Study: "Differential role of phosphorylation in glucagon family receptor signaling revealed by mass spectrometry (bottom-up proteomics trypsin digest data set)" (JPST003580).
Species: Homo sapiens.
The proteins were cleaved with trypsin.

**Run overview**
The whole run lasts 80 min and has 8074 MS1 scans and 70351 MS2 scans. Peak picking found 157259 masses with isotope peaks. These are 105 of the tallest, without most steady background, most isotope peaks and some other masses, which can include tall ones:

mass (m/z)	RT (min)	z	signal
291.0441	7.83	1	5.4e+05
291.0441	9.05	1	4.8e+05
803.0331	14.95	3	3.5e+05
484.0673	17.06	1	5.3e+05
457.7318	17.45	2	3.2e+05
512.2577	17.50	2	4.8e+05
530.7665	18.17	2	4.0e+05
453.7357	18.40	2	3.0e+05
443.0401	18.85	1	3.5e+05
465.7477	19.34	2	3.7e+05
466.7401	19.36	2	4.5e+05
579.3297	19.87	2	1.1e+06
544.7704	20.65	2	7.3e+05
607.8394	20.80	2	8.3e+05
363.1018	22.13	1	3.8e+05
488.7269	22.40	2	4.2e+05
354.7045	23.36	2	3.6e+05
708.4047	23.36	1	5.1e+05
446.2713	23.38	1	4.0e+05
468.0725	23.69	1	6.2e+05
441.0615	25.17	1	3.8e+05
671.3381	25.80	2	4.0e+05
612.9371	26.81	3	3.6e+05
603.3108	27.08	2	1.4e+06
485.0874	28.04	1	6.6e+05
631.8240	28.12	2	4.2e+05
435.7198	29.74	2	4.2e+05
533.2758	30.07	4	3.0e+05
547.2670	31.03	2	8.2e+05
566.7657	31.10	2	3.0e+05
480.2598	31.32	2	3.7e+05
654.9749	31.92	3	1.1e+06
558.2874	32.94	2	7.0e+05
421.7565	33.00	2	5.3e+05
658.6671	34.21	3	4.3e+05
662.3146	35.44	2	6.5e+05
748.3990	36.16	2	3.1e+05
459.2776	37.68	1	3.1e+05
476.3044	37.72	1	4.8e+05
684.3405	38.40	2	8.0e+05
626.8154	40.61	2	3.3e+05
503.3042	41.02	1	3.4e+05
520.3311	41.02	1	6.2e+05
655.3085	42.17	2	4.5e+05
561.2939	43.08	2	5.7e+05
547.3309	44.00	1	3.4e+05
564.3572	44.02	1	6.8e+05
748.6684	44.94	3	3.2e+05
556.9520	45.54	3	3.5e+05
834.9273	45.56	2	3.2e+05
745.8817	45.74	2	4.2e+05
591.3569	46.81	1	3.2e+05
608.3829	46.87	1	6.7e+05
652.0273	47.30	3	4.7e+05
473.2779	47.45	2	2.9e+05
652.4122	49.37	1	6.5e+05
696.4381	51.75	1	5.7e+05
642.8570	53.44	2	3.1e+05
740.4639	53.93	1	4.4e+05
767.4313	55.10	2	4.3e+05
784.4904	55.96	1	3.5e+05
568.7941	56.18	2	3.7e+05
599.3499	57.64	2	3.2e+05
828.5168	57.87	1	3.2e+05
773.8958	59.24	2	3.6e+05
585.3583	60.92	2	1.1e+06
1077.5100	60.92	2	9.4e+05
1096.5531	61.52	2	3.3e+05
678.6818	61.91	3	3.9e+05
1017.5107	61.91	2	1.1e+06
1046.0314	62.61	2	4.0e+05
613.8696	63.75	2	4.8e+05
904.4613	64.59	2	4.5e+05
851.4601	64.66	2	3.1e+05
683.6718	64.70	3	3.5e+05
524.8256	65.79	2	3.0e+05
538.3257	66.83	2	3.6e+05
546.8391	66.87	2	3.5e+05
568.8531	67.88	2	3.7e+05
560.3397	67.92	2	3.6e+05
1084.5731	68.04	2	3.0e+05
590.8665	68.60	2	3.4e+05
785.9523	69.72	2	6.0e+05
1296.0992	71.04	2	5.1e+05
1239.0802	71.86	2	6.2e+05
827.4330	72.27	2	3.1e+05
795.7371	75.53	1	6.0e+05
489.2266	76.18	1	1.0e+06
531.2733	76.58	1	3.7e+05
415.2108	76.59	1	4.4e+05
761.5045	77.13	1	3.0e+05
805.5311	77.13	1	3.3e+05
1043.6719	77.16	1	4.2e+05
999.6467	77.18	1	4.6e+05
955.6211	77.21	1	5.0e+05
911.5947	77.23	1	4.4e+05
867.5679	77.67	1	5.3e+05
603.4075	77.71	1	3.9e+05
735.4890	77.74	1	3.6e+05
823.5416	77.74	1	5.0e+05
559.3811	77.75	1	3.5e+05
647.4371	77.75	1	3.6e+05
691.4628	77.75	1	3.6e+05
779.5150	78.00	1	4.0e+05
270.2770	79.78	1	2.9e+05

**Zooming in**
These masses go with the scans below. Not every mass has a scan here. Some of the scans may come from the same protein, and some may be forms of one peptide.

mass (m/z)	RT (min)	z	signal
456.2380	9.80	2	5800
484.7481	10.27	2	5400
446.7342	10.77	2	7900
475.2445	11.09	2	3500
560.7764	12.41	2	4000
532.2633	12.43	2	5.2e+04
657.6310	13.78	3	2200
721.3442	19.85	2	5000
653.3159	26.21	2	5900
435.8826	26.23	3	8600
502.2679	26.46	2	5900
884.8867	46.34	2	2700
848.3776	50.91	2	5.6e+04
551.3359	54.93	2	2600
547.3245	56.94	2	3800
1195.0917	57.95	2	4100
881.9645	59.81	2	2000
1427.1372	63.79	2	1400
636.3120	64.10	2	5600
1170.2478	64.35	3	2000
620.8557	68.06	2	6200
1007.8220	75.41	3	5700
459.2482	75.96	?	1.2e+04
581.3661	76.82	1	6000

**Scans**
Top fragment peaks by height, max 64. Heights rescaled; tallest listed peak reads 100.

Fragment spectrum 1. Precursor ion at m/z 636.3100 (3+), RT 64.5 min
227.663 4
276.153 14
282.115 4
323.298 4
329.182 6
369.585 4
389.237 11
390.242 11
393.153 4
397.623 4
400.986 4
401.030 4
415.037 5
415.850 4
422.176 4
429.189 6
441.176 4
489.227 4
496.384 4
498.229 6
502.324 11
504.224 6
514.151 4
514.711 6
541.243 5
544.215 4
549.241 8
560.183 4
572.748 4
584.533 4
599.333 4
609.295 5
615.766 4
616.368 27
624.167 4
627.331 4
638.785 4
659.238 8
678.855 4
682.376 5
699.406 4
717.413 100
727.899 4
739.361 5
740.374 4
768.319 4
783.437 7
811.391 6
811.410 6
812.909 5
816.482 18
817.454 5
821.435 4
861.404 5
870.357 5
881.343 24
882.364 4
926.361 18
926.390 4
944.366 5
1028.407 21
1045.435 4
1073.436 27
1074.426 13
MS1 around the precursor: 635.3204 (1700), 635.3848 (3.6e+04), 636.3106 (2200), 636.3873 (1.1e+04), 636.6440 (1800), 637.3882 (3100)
Match: (cam)-EVGSHFDDFVTNLIEK
Match confidence: 0.70
Source protein: Sterol O-acyltransferase 1 (SOAT1, P35610), if the peptide is right
Peak annotations:
276.153: y2
329.182: int(TNL)
389.237: y3
429.189: int(GSHF)
502.324: y4
549.241: b5-H2O
599.333: y5-NH3
616.368: y5
699.406: y6-H2O
717.413: y6
739.361: y12^2+
811.391: y14^2+
816.482: y7
926.361: b8-H2O
944.366: b8
1073.436: b9-H2O

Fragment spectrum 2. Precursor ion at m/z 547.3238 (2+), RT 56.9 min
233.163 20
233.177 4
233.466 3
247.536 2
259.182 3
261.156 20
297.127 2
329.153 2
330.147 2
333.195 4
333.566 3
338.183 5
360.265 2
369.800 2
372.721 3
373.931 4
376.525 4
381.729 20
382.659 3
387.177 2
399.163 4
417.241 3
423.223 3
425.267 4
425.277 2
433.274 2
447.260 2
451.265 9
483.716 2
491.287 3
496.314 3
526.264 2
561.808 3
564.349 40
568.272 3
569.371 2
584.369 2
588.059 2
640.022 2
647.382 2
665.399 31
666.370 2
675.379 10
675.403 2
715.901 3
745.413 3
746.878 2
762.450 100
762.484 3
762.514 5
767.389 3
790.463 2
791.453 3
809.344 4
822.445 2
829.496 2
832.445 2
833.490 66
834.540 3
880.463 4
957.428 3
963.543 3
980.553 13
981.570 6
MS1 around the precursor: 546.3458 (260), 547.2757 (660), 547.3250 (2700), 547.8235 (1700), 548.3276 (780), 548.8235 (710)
Match: LFAPTLIYR
Match confidence: 0.99
Source protein: Sterol O-acyltransferase 1 (SOAT1, P35610)
Peak annotations:
233.163: a2
261.156: b2
338.183: y2
372.721: y6-H2O^2+
381.729: y6^2+
417.241: y7^2+
425.277: int(PTLI)
451.265: y3
491.287: int(TLIY)
564.349: y4
647.382: y5-H2O
665.399: y5
745.413: y6-NH3
762.450: y6
833.490: y7
963.543: y8-NH3
980.553: y8

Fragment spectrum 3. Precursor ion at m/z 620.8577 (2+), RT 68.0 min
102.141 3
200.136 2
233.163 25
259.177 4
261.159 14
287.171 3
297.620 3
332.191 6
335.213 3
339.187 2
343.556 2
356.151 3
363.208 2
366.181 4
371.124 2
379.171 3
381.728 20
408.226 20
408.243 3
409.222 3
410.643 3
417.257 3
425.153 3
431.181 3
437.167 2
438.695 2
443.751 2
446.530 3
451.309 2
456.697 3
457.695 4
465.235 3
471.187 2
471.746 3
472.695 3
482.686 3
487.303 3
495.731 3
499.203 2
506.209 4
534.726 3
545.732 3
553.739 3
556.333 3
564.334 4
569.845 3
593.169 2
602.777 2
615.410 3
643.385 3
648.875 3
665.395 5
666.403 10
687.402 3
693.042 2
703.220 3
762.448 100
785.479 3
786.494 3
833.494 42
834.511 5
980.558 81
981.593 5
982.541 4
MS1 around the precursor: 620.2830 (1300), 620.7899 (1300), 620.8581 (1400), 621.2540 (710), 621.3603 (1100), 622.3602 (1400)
Against scan 2, the neutral mass is about 147.07 Da heavier. Shared peaks include scan 2's y5, y6, y6^2+, y7 and y8. Shifted by that mass: that scan's b2 to 408.226 (b3 here).
Match: FLFAPTLIYR
Match confidence: 0.70
Source protein: Sterol O-acyltransferase 1 (SOAT1, P35610), if the peptide is right
Peak annotations:
233.163: a2
261.159: b2
381.728: y6^2+
408.226: b3
408.243: y7-H2O^2+
665.395: y5
762.448: y6
833.494: y7
980.558: y8

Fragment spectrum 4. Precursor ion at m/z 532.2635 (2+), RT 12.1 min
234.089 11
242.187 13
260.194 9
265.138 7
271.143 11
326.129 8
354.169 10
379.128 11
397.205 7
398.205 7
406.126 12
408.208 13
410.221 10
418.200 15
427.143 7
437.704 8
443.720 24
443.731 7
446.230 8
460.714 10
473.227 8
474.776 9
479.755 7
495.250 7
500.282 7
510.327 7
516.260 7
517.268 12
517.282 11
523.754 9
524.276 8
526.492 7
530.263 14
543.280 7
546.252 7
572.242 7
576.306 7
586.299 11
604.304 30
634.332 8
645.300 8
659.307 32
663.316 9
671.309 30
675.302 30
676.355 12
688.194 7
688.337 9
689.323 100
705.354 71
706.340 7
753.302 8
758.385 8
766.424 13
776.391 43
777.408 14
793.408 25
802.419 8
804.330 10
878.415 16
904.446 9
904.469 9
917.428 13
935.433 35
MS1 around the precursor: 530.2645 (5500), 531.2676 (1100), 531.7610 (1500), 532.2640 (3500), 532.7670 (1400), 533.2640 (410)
Match: KGDSSAEELK
Match confidence: 0.99
Source protein: Large ribosomal subunit protein eL13 (RPL13, P26373)
Peak annotations:
242.187: y2-H2O
260.194: y2
523.754: prec-NH3^2+
546.252: b6
675.302: b7
676.355: y6
804.330: b8
878.415: y8
917.428: b9
935.433: y9

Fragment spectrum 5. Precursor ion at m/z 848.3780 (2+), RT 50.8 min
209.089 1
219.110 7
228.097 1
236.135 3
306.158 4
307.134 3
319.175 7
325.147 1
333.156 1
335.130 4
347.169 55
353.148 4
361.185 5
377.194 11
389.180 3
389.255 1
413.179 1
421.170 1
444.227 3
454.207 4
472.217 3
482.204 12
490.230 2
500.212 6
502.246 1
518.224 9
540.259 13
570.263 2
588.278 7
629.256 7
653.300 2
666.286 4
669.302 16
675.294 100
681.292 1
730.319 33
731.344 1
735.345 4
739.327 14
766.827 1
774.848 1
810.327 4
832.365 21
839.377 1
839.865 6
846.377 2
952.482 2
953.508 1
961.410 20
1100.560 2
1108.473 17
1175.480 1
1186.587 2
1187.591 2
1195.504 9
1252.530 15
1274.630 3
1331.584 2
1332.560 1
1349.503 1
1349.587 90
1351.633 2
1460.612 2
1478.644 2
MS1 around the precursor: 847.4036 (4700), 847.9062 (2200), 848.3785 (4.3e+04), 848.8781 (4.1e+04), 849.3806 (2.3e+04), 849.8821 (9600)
Match: FAQPGSFEYEYAMR
Match confidence: 0.99
Source protein: Non-POU domain-containing octamer-binding protein (NONO, Q15233)
Peak annotations:
219.110: b2
306.158: y2
319.175: a3
347.169: b3
377.194: y3
389.180: int(PGSF)
421.170: int(GSFE)
444.227: b4
518.224: int(PGSFE)
540.259: y4
570.263: b6-H2O
588.278: b6
666.286: y11-H2O^2+
669.302: y5
675.294: y11^2+
730.319: y12-H2O^2+
735.345: b7
739.327: y12^2+
774.848: y13^2+
832.365: y6
839.377: prec-H2O^2+
839.865: prec-NH3^2+
846.377: b8-H2O
961.410: y7
1108.473: y8
1195.504: y9
1252.530: y10
1331.584: y11-H2O
1332.560: y11-NH3
1349.587: y11
1460.612: y12-NH3

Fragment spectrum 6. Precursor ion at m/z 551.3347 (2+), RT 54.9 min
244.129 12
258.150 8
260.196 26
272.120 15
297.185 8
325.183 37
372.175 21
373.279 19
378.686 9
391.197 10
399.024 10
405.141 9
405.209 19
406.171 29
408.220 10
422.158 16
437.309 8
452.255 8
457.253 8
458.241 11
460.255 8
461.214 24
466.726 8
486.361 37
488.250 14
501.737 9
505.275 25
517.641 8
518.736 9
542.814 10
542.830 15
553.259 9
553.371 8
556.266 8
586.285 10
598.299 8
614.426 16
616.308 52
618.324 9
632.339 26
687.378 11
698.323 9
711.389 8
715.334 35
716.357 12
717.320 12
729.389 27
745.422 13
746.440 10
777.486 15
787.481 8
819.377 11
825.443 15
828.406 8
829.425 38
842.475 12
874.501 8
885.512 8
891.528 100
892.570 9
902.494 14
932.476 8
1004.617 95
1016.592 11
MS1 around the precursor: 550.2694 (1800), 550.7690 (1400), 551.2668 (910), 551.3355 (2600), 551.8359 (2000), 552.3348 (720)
Match: PLNYQILLK
Match confidence: 0.99
Source protein: HEAT repeat-containing protein 1 (HEATR1, Q9H583)
Peak annotations:
260.196: y2
325.183: b3
373.279: y3
391.197: int(LNY)
405.209: int(YQI)
406.171: int(NYQ)
460.255: a4
486.361: y4
488.250: b4
542.830: prec-NH3^2+
598.299: b5-H2O
614.426: y5
616.308: b5
711.389: b6-H2O
729.389: b6
777.486: y6
825.443: b7-NH3
842.475: b7
874.501: y7-NH3
891.528: y7
1004.617: y8

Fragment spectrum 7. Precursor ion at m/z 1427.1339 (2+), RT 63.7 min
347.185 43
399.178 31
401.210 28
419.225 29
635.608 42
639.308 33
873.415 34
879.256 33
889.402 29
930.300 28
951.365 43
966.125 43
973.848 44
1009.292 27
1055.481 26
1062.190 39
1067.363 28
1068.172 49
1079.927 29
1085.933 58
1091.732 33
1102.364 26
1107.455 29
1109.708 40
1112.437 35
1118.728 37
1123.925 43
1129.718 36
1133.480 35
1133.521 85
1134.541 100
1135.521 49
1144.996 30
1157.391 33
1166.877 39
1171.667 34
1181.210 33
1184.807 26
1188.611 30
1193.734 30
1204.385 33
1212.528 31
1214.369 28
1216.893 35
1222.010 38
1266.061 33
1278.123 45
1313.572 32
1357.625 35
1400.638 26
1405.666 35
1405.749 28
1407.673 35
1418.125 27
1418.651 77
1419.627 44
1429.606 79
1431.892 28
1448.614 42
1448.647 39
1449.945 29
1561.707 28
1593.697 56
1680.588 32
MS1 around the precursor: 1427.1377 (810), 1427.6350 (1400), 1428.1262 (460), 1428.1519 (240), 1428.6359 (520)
Match: no confident match

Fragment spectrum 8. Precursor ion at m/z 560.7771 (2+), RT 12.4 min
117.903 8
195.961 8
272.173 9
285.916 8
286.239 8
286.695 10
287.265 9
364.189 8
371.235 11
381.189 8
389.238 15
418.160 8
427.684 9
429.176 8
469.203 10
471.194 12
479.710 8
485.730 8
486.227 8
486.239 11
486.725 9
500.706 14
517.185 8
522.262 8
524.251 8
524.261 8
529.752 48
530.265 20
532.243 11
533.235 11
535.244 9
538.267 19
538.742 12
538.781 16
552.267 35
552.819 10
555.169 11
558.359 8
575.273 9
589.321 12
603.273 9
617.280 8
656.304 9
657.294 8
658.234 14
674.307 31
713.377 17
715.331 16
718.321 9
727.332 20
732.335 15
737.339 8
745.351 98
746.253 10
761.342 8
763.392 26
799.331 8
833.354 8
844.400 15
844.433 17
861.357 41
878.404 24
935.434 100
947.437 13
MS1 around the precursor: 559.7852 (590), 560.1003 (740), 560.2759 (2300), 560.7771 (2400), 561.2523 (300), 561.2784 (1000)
Against scan 4, this peptide measures about 57.03 Da heavier. Recurring here: scan 4's y8 and y9. Moved by the same mass: that scan's b6 to 603.273, b8 to 861.357.
Match: (cam)-KGDSSAEELK
Match confidence: 0.85
Source protein: Large ribosomal subunit protein eL13 (RPL13, P26373)
Peak annotations:
371.235: y3-H2O
389.238: y3
532.243: b5
552.267: prec-NH3^2+
589.321: y5
603.273: b6
763.392: y7
861.357: b8
878.404: y8
935.434: y9

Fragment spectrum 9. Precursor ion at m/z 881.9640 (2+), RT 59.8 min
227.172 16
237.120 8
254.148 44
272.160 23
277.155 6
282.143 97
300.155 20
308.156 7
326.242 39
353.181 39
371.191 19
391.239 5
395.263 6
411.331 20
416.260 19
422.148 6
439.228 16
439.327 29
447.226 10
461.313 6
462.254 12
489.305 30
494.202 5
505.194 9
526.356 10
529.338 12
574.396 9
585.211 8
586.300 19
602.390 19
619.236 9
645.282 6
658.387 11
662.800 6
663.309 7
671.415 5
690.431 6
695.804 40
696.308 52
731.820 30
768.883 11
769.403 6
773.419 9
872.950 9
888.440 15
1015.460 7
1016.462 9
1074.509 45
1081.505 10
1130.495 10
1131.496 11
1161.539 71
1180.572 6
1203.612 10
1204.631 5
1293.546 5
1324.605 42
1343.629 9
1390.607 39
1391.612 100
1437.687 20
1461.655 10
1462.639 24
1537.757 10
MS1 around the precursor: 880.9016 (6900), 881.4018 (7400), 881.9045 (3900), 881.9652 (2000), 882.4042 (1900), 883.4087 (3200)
Match: LLVLYSGEDDELLQR
Match confidence: 0.99
Source protein: Protein unc-45 homolog A (UNC45A, Q9H3U1)
Peak annotations:
227.172: b2
326.242: b3
411.331: a4
416.260: y3
439.327: b4
489.305: int(LVLY)
529.338: y4
574.396: a5
602.390: b5
658.387: y5
662.800: y11^2+
671.415: b6-H2O
768.883: y13^2+
773.419: y6
872.950: prec-H2O^2+
888.440: y7
1074.509: y9
1161.539: y10
1324.605: y11
1437.687: y12

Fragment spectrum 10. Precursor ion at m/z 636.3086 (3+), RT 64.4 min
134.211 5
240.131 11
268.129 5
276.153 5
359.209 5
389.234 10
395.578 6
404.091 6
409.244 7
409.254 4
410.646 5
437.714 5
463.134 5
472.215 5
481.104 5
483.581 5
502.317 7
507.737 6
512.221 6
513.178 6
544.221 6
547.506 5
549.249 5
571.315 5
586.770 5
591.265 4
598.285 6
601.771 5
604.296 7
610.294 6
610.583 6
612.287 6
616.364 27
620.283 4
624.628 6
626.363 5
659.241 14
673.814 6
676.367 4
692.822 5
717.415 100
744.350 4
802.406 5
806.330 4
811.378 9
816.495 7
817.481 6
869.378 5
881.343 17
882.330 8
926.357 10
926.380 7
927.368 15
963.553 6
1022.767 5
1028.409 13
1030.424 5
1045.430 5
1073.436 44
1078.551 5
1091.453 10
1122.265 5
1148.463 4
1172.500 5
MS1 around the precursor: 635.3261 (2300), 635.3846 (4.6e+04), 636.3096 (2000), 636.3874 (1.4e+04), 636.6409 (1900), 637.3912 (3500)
Match: (cam)-EVGSHFDDFVTNLIEK
Match confidence: 0.25
Not ruled out: EVGSH(cam)FDDFVTNLIEK (prob. 0.10)
Same sequence; the site is what is uncertain.
Source protein: Sterol O-acyltransferase 1 (SOAT1, P35610), if the peptide is right
Peak annotations (first sequence):
268.129: b2-H2O
276.153: y2
359.209: y6^2+
389.234: y3
502.317: y4
549.249: b5-H2O
616.364: y5
717.415: y6
802.406: y14-H2O^2+
816.495: y7
926.357: b8-H2O
963.553: y8
1073.436: b9-H2O
1091.453: b9
1172.500: b10-H2O

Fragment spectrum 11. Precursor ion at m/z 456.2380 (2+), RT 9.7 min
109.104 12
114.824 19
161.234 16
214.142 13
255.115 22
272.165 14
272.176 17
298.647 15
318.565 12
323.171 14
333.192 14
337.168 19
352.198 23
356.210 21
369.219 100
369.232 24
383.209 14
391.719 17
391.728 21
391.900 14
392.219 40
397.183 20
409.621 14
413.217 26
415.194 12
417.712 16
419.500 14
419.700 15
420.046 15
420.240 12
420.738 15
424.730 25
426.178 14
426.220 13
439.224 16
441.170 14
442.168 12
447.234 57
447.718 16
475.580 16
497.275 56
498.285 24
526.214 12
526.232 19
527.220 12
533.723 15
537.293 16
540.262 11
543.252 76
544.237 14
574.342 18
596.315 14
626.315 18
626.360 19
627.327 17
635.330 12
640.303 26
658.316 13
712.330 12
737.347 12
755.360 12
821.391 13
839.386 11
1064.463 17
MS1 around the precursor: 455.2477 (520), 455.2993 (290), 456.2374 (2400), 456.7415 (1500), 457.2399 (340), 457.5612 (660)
Match: EREQPPR
Match confidence: 0.98
Source protein: Non-POU domain-containing octamer-binding protein (NONO, Q15233) (or a close relative)
Peak annotations:
272.176: y2
323.171: int(QPP)
352.198: y3-NH3
369.219: y3
383.209: y6-NH3^2+
391.719: y6^2+
397.183: b3-H2O
415.194: b3
447.234: prec-H2O^2+
447.718: prec-NH3^2+
497.275: y4
526.232: b4-NH3
543.252: b4
626.315: y5
640.303: b5
737.347: b6

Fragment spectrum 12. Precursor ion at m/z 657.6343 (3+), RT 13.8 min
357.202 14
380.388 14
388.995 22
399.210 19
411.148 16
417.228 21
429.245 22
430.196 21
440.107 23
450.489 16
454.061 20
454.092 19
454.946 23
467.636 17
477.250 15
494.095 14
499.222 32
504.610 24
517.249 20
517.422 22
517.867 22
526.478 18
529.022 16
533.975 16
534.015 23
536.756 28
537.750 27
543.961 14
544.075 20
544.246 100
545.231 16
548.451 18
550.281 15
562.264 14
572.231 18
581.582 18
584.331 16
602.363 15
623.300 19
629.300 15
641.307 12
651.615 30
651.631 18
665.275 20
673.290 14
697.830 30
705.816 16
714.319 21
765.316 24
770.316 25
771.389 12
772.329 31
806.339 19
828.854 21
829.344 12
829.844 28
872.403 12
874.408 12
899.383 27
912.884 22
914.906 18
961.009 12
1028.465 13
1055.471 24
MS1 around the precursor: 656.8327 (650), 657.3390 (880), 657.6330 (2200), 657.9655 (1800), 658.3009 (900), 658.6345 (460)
Match: (cam)-SRENPEEDEDQRNPAK
Match confidence: 0.40
Source protein: Sterol O-acyltransferase 1 (SOAT1, P35610), if the peptide is right
Peak annotations:
357.202: y6^2+
399.210: int(QRN)
429.245: y4
430.196: b3
536.756: y9^2+
544.246: b4
572.231: b9^2+
623.300: b5-H2O
641.307: b5
651.631: prec-H2O^3+
705.816: y12-NH3^2+
714.319: y12^2+
828.854: b13^2+
899.383: b7
912.884: b15^2+
1055.471: y9-NH3

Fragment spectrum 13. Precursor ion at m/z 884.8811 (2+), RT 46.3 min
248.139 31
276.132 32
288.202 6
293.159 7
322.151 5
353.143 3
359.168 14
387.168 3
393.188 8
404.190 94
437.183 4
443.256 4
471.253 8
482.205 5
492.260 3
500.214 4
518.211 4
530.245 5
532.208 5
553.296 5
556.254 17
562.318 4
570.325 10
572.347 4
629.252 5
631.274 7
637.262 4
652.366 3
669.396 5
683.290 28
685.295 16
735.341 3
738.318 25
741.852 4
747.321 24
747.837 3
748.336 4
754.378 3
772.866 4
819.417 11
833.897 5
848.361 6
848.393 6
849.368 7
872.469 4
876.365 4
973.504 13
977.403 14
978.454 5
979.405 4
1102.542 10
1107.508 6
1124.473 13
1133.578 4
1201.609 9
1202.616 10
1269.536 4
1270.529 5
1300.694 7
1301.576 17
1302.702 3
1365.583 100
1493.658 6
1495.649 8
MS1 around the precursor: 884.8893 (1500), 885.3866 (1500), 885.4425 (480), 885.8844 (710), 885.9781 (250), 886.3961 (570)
Match: (cam)-FAQPGSFEYEYAM(ox)R
Match confidence: 0.75
Source protein: Non-POU domain-containing octamer-binding protein (NONO, Q15233), if the peptide is right
Peak annotations:
248.139: a2
276.132: b2
322.151: y2
387.168: b3-NH3
393.188: y3
404.190: b3
556.254: y4
683.290: y11^2+
685.295: y5
738.318: y12-H2O^2+
747.321: y12^2+
848.361: y6
876.365: prec-NH3^2+
977.403: y7
1124.473: y8
1301.576: y11-CH4SO
1365.583: y11
1493.658: y12

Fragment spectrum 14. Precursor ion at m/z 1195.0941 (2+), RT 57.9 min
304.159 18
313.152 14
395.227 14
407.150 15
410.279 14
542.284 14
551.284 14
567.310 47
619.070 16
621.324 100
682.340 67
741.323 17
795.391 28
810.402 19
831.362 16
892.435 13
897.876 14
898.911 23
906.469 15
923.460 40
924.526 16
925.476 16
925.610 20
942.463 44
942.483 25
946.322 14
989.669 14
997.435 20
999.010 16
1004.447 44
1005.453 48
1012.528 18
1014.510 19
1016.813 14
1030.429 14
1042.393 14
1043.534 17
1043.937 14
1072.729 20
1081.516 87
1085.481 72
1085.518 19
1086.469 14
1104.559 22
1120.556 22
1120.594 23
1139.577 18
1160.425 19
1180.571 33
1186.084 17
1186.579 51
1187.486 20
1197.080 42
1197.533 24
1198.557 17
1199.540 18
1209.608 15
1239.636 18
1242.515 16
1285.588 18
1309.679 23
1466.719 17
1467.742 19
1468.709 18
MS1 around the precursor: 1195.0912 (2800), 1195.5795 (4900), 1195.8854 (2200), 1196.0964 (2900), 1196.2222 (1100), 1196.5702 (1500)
Match: (cam)-GPLLEDGALSQAVSAGASSPEFTK
Match confidence: 0.40
Source protein: Protein FAM98A (FAM98A, Q8NCA5), if the peptide is right
Peak annotations:
395.227: y3
567.310: b5
621.324: y5
682.340: b6
795.391: y7
810.402: b8
923.460: y9
1081.516: y11
1120.556: b11-H2O
1180.571: y12
1186.084: prec-H2O^2+
1186.579: prec-NH3^2+
1209.608: b12
1466.719: y15

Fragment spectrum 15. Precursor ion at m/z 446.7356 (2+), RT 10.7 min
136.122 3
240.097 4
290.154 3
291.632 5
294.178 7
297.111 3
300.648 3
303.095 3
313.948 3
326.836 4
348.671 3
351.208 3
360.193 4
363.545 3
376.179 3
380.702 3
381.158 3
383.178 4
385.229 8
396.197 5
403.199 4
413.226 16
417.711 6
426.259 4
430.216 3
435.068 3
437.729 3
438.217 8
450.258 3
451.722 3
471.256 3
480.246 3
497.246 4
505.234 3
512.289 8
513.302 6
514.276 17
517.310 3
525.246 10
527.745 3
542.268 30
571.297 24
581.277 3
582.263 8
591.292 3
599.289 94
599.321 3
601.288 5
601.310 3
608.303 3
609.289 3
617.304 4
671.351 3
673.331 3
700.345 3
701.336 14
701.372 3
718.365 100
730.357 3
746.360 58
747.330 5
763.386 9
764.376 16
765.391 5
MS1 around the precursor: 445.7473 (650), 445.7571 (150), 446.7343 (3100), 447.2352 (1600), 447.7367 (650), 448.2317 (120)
Match: RQQEGFK
Match confidence: 0.99
Source protein: Non-POU domain-containing octamer-binding protein (NONO, Q15233) (or a close relative)
Peak annotations:
291.632: b5-NH3^2+
294.178: y2
351.208: y3
385.229: a3
396.197: b3-NH3
413.226: b3
437.729: prec-H2O^2+
438.217: prec-NH3^2+
480.246: y4
514.276: a4
525.246: b4-NH3
542.268: b4
571.297: a5
581.277: b5-H2O
582.263: b5-NH3
599.289: b5
608.303: y5
718.365: a6
746.360: b6

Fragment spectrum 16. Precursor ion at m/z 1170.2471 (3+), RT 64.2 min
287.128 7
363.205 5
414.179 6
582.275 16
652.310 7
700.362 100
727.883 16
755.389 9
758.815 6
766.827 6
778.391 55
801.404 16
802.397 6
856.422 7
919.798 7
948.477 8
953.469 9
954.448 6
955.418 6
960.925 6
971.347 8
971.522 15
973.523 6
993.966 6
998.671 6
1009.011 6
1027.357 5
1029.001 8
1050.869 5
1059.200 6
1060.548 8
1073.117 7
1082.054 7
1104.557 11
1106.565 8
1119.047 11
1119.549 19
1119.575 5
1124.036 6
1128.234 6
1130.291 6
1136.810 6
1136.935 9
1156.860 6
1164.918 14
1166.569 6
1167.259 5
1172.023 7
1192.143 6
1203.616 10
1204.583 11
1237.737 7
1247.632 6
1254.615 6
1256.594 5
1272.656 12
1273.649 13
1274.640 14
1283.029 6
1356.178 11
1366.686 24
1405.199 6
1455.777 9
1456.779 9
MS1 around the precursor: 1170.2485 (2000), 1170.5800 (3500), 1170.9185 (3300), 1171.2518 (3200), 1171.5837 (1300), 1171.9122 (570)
Match: (cam)-GAMPPAPVPAGTPAPPGPATMMPDGTLGLTPPTTER
Match confidence: 0.40
Source protein: Non-POU domain-containing octamer-binding protein (NONO, Q15233), if the peptide is right
Peak annotations:
363.205: int(PPAP)
414.179: b4
582.275: b6
700.362: y6
727.883: y14^2+
778.391: b8
801.404: y7
971.522: y9
1104.557: b12
1119.047: y22^2+
1119.549: y22^2+ isotope
1254.615: b14-H2O
1272.656: b14
1273.649: b14 isotope

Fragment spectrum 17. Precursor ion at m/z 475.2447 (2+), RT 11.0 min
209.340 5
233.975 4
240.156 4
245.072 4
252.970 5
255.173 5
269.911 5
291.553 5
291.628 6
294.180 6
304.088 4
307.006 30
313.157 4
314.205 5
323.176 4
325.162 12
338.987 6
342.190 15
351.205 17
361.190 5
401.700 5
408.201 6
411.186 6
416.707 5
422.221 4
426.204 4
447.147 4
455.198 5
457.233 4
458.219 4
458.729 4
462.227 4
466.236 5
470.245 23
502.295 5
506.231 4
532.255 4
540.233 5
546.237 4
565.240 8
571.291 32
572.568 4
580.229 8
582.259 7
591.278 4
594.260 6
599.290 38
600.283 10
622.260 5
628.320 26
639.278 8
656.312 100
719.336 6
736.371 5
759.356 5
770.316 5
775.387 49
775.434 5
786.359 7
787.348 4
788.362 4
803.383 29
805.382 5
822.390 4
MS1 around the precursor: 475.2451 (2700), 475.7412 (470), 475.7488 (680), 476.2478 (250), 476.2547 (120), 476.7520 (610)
Relative to scan 15, this peptide measures about 57.02 Da heavier. The peaks in common include scan 15's y2 and y3. Shifted by that mass: that scan's b3 to 470.245, b4 to 599.290, b5 to 656.312, b6 to 803.383.
Match: (cam)-RQQEGFK
Match confidence: 0.85
Source protein: Non-POU domain-containing octamer-binding protein (NONO, Q15233) (or a close relative)
Peak annotations:
294.180: y2
325.162: b2-NH3
342.190: b2
351.205: y3
462.227: y4-H2O
466.236: prec-H2O^2+
470.245: b3
582.259: b4-NH3
591.278: y5-NH3
599.290: b4
628.320: a5
639.278: b5-NH3
656.312: b5
719.336: y6-NH3
736.371: y6
775.387: a6
786.359: b6-NH3
803.383: b6

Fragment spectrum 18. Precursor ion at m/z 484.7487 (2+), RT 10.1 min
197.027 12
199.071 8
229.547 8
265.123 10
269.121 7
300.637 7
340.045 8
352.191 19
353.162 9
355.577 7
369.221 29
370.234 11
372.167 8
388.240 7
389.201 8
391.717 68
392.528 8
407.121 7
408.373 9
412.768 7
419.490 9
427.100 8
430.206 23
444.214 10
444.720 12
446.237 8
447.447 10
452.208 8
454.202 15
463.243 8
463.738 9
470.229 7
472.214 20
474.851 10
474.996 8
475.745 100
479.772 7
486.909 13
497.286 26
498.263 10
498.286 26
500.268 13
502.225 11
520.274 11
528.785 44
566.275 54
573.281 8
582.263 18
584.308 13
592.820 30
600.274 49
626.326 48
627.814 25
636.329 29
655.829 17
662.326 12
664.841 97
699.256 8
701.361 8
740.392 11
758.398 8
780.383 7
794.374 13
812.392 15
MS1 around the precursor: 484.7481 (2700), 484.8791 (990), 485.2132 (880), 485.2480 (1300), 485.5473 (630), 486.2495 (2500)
Match: E(cam)REQPPR
Match confidence: 0.45
Not ruled out: (cam)-EREQPPR (prob. 0.45)
Same sequence; the site is what is uncertain.
Source protein: Non-POU domain-containing octamer-binding protein (NONO, Q15233) (or a close relative)
Peak annotations (first sequence):
300.637: b4^2+
352.191: y3-NH3
369.221: y3
391.717: y6^2+
444.214: a3
454.202: b3-H2O
472.214: b3
475.745: prec-H2O^2+
497.286: y4
582.263: b4-H2O
600.274: b4
626.326: y5
794.374: b6

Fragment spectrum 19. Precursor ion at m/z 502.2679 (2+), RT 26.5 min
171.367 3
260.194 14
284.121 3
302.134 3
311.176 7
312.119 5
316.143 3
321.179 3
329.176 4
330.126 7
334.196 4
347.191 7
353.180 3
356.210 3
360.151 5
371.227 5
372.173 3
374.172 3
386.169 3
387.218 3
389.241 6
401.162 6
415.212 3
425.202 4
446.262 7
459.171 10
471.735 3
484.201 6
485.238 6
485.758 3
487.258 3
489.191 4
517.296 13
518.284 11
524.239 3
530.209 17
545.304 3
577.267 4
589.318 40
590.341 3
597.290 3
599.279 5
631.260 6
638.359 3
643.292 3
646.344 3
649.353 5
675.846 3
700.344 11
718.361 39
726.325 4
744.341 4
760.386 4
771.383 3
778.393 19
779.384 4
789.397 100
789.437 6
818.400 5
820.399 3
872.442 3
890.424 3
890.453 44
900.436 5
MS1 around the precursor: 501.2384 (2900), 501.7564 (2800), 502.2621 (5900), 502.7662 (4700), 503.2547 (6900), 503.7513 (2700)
Match: LTAEAEELK
Match confidence: 0.99
Source protein: Sterol O-acyltransferase 1 (SOAT1, P35610)
Peak annotations:
260.194: y2
284.121: int(TAE-H2O)
302.134: int(TAE)
371.227: y3-H2O
389.241: y3
415.212: b4
459.171: int(EAEE)
518.284: y4
589.318: y5
597.290: b6-H2O
700.344: y6-H2O
718.361: y6
726.325: b7-H2O
744.341: b7
771.383: y7-H2O
789.397: y7
872.442: y8-H2O
890.453: y8

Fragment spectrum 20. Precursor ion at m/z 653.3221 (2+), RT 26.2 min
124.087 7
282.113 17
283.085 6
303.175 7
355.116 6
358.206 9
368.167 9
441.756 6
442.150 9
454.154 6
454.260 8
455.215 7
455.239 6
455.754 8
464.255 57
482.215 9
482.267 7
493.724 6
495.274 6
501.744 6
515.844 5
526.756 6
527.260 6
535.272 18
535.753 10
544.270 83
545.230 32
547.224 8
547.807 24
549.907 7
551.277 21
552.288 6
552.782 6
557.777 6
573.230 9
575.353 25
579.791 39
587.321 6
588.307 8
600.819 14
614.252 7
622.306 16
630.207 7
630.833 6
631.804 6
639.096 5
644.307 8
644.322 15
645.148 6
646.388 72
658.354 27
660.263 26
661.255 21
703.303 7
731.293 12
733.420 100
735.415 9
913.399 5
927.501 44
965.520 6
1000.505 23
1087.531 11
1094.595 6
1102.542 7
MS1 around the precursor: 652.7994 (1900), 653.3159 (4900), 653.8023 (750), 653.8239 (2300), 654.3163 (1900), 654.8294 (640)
Match: FAC(cam)H(cam)SASLTVR
Match confidence: 0.90
Source protein: Non-POU domain-containing octamer-binding protein (NONO, Q15233)
Peak annotations:
355.116: int(C(cam)H(cam))
358.206: y3-NH3
442.150: int(C(cam)H(cam)S)
464.255: y8^2+
535.753: y9-NH3^2+
544.270: y9^2+
545.230: a4
573.230: b4
575.353: y5
579.791: y10^2+
644.322: prec-H2O^2+
646.388: y6
660.263: b5
703.303: a6
731.293: b6
733.420: y7
913.399: b8-H2O
927.501: y8
1087.531: y9

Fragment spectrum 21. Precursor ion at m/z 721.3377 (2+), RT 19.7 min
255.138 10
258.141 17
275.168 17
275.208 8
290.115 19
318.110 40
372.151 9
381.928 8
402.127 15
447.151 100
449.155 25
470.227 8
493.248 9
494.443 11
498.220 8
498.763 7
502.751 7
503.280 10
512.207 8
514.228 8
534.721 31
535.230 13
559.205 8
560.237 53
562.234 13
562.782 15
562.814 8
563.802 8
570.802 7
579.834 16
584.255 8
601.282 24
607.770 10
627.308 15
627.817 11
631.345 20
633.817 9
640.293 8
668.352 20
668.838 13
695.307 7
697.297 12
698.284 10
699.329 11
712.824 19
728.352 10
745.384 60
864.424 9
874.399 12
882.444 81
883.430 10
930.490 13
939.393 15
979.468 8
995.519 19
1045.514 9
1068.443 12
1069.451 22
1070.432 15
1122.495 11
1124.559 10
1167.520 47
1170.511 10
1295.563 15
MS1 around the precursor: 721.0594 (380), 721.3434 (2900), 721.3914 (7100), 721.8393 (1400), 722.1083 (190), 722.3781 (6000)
Match: (cam)-MEELHNQEVQK
Match confidence: 0.90
Source protein: Non-POU domain-containing octamer-binding protein (NONO, Q15233)
Peak annotations:
258.141: y2-NH3
275.168: y2
290.115: a2
318.110: b2
372.151: int(NQE)
447.151: b3
493.248: int(LHNQ)
503.280: y4
534.721: b8^2+
560.237: b4
562.782: y9^2+
584.255: b9^2+
627.308: y10^2+
631.345: y5
697.297: b5
712.824: prec-NH3^2+
728.352: y6-NH3
745.384: y6
864.424: y7-H2O
882.444: y7
939.393: b7
995.519: y8
1068.443: b8
1124.559: y9
1167.520: b9
1295.563: b10

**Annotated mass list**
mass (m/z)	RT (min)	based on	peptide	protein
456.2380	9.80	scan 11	EREQPPR	NONO (or a close relative)
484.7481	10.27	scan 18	E(cam)REQPPR (site uncertain)	NONO (or a close relative)
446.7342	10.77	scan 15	RQQEGFK	NONO (or a close relative)
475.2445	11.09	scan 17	(cam)-RQQEGFK	NONO (or a close relative)
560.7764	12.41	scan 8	(cam)-KGDSSAEELK	RPL13
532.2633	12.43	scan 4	KGDSSAEELK	RPL13
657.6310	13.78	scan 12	(cam)-SRENPEEDEDQRNPAK (only a guess)	SOAT1, if the peptide is right
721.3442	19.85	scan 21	(cam)-MEELHNQEVQK	NONO
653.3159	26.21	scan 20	FAC(cam)H(cam)SASLTVR	NONO
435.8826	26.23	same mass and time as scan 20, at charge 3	FAC(cam)H(cam)SASLTVR	NONO
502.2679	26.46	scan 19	LTAEAEELK	SOAT1
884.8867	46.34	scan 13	(cam)-FAQPGSFEYEYAM(ox)R (uncertain)	NONO, if the peptide is right
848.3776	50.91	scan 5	FAQPGSFEYEYAMR	NONO
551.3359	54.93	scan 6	PLNYQILLK	HEATR1
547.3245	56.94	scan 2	LFAPTLIYR	SOAT1
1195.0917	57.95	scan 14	(cam)-GPLLEDGALSQAVSAGASSPEFTK (only a guess)	FAM98A, if the peptide is right
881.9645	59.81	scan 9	LLVLYSGEDDELLQR	UNC45A
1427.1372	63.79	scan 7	not assigned	-
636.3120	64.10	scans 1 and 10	(cam)-EVGSHFDDFVTNLIEK (uncertain)	SOAT1, if the peptide is right
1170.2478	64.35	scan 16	(cam)-GAMPPAPVPAGTPAPPGPATMMPDGTLGLTPPTTER (only a guess)	NONO, if the peptide is right
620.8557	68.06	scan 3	FLFAPTLIYR (uncertain)	SOAT1, if the peptide is right
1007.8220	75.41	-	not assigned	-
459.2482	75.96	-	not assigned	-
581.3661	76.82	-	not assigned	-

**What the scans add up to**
- Scans 2 and 19: 2 peptides of Sterol O-acyltransferase 1 (SOAT1, P35610). These scans cover residues 54-62 and 301-309 of its 550 residues. Scans 1, 3, 10 and 12 may belong here too.
- Scans 5, 11, 15, 17, 18, 20 and 21: 5 peptides of Non-POU domain-containing octamer-binding protein (NONO, Q15233). These scans cover residues 143-153, 250-270, 326-336 and 365-371 of its 471 residues. 2 of the peptides could also come from a close relative. Scans 13 and 16 may belong here too.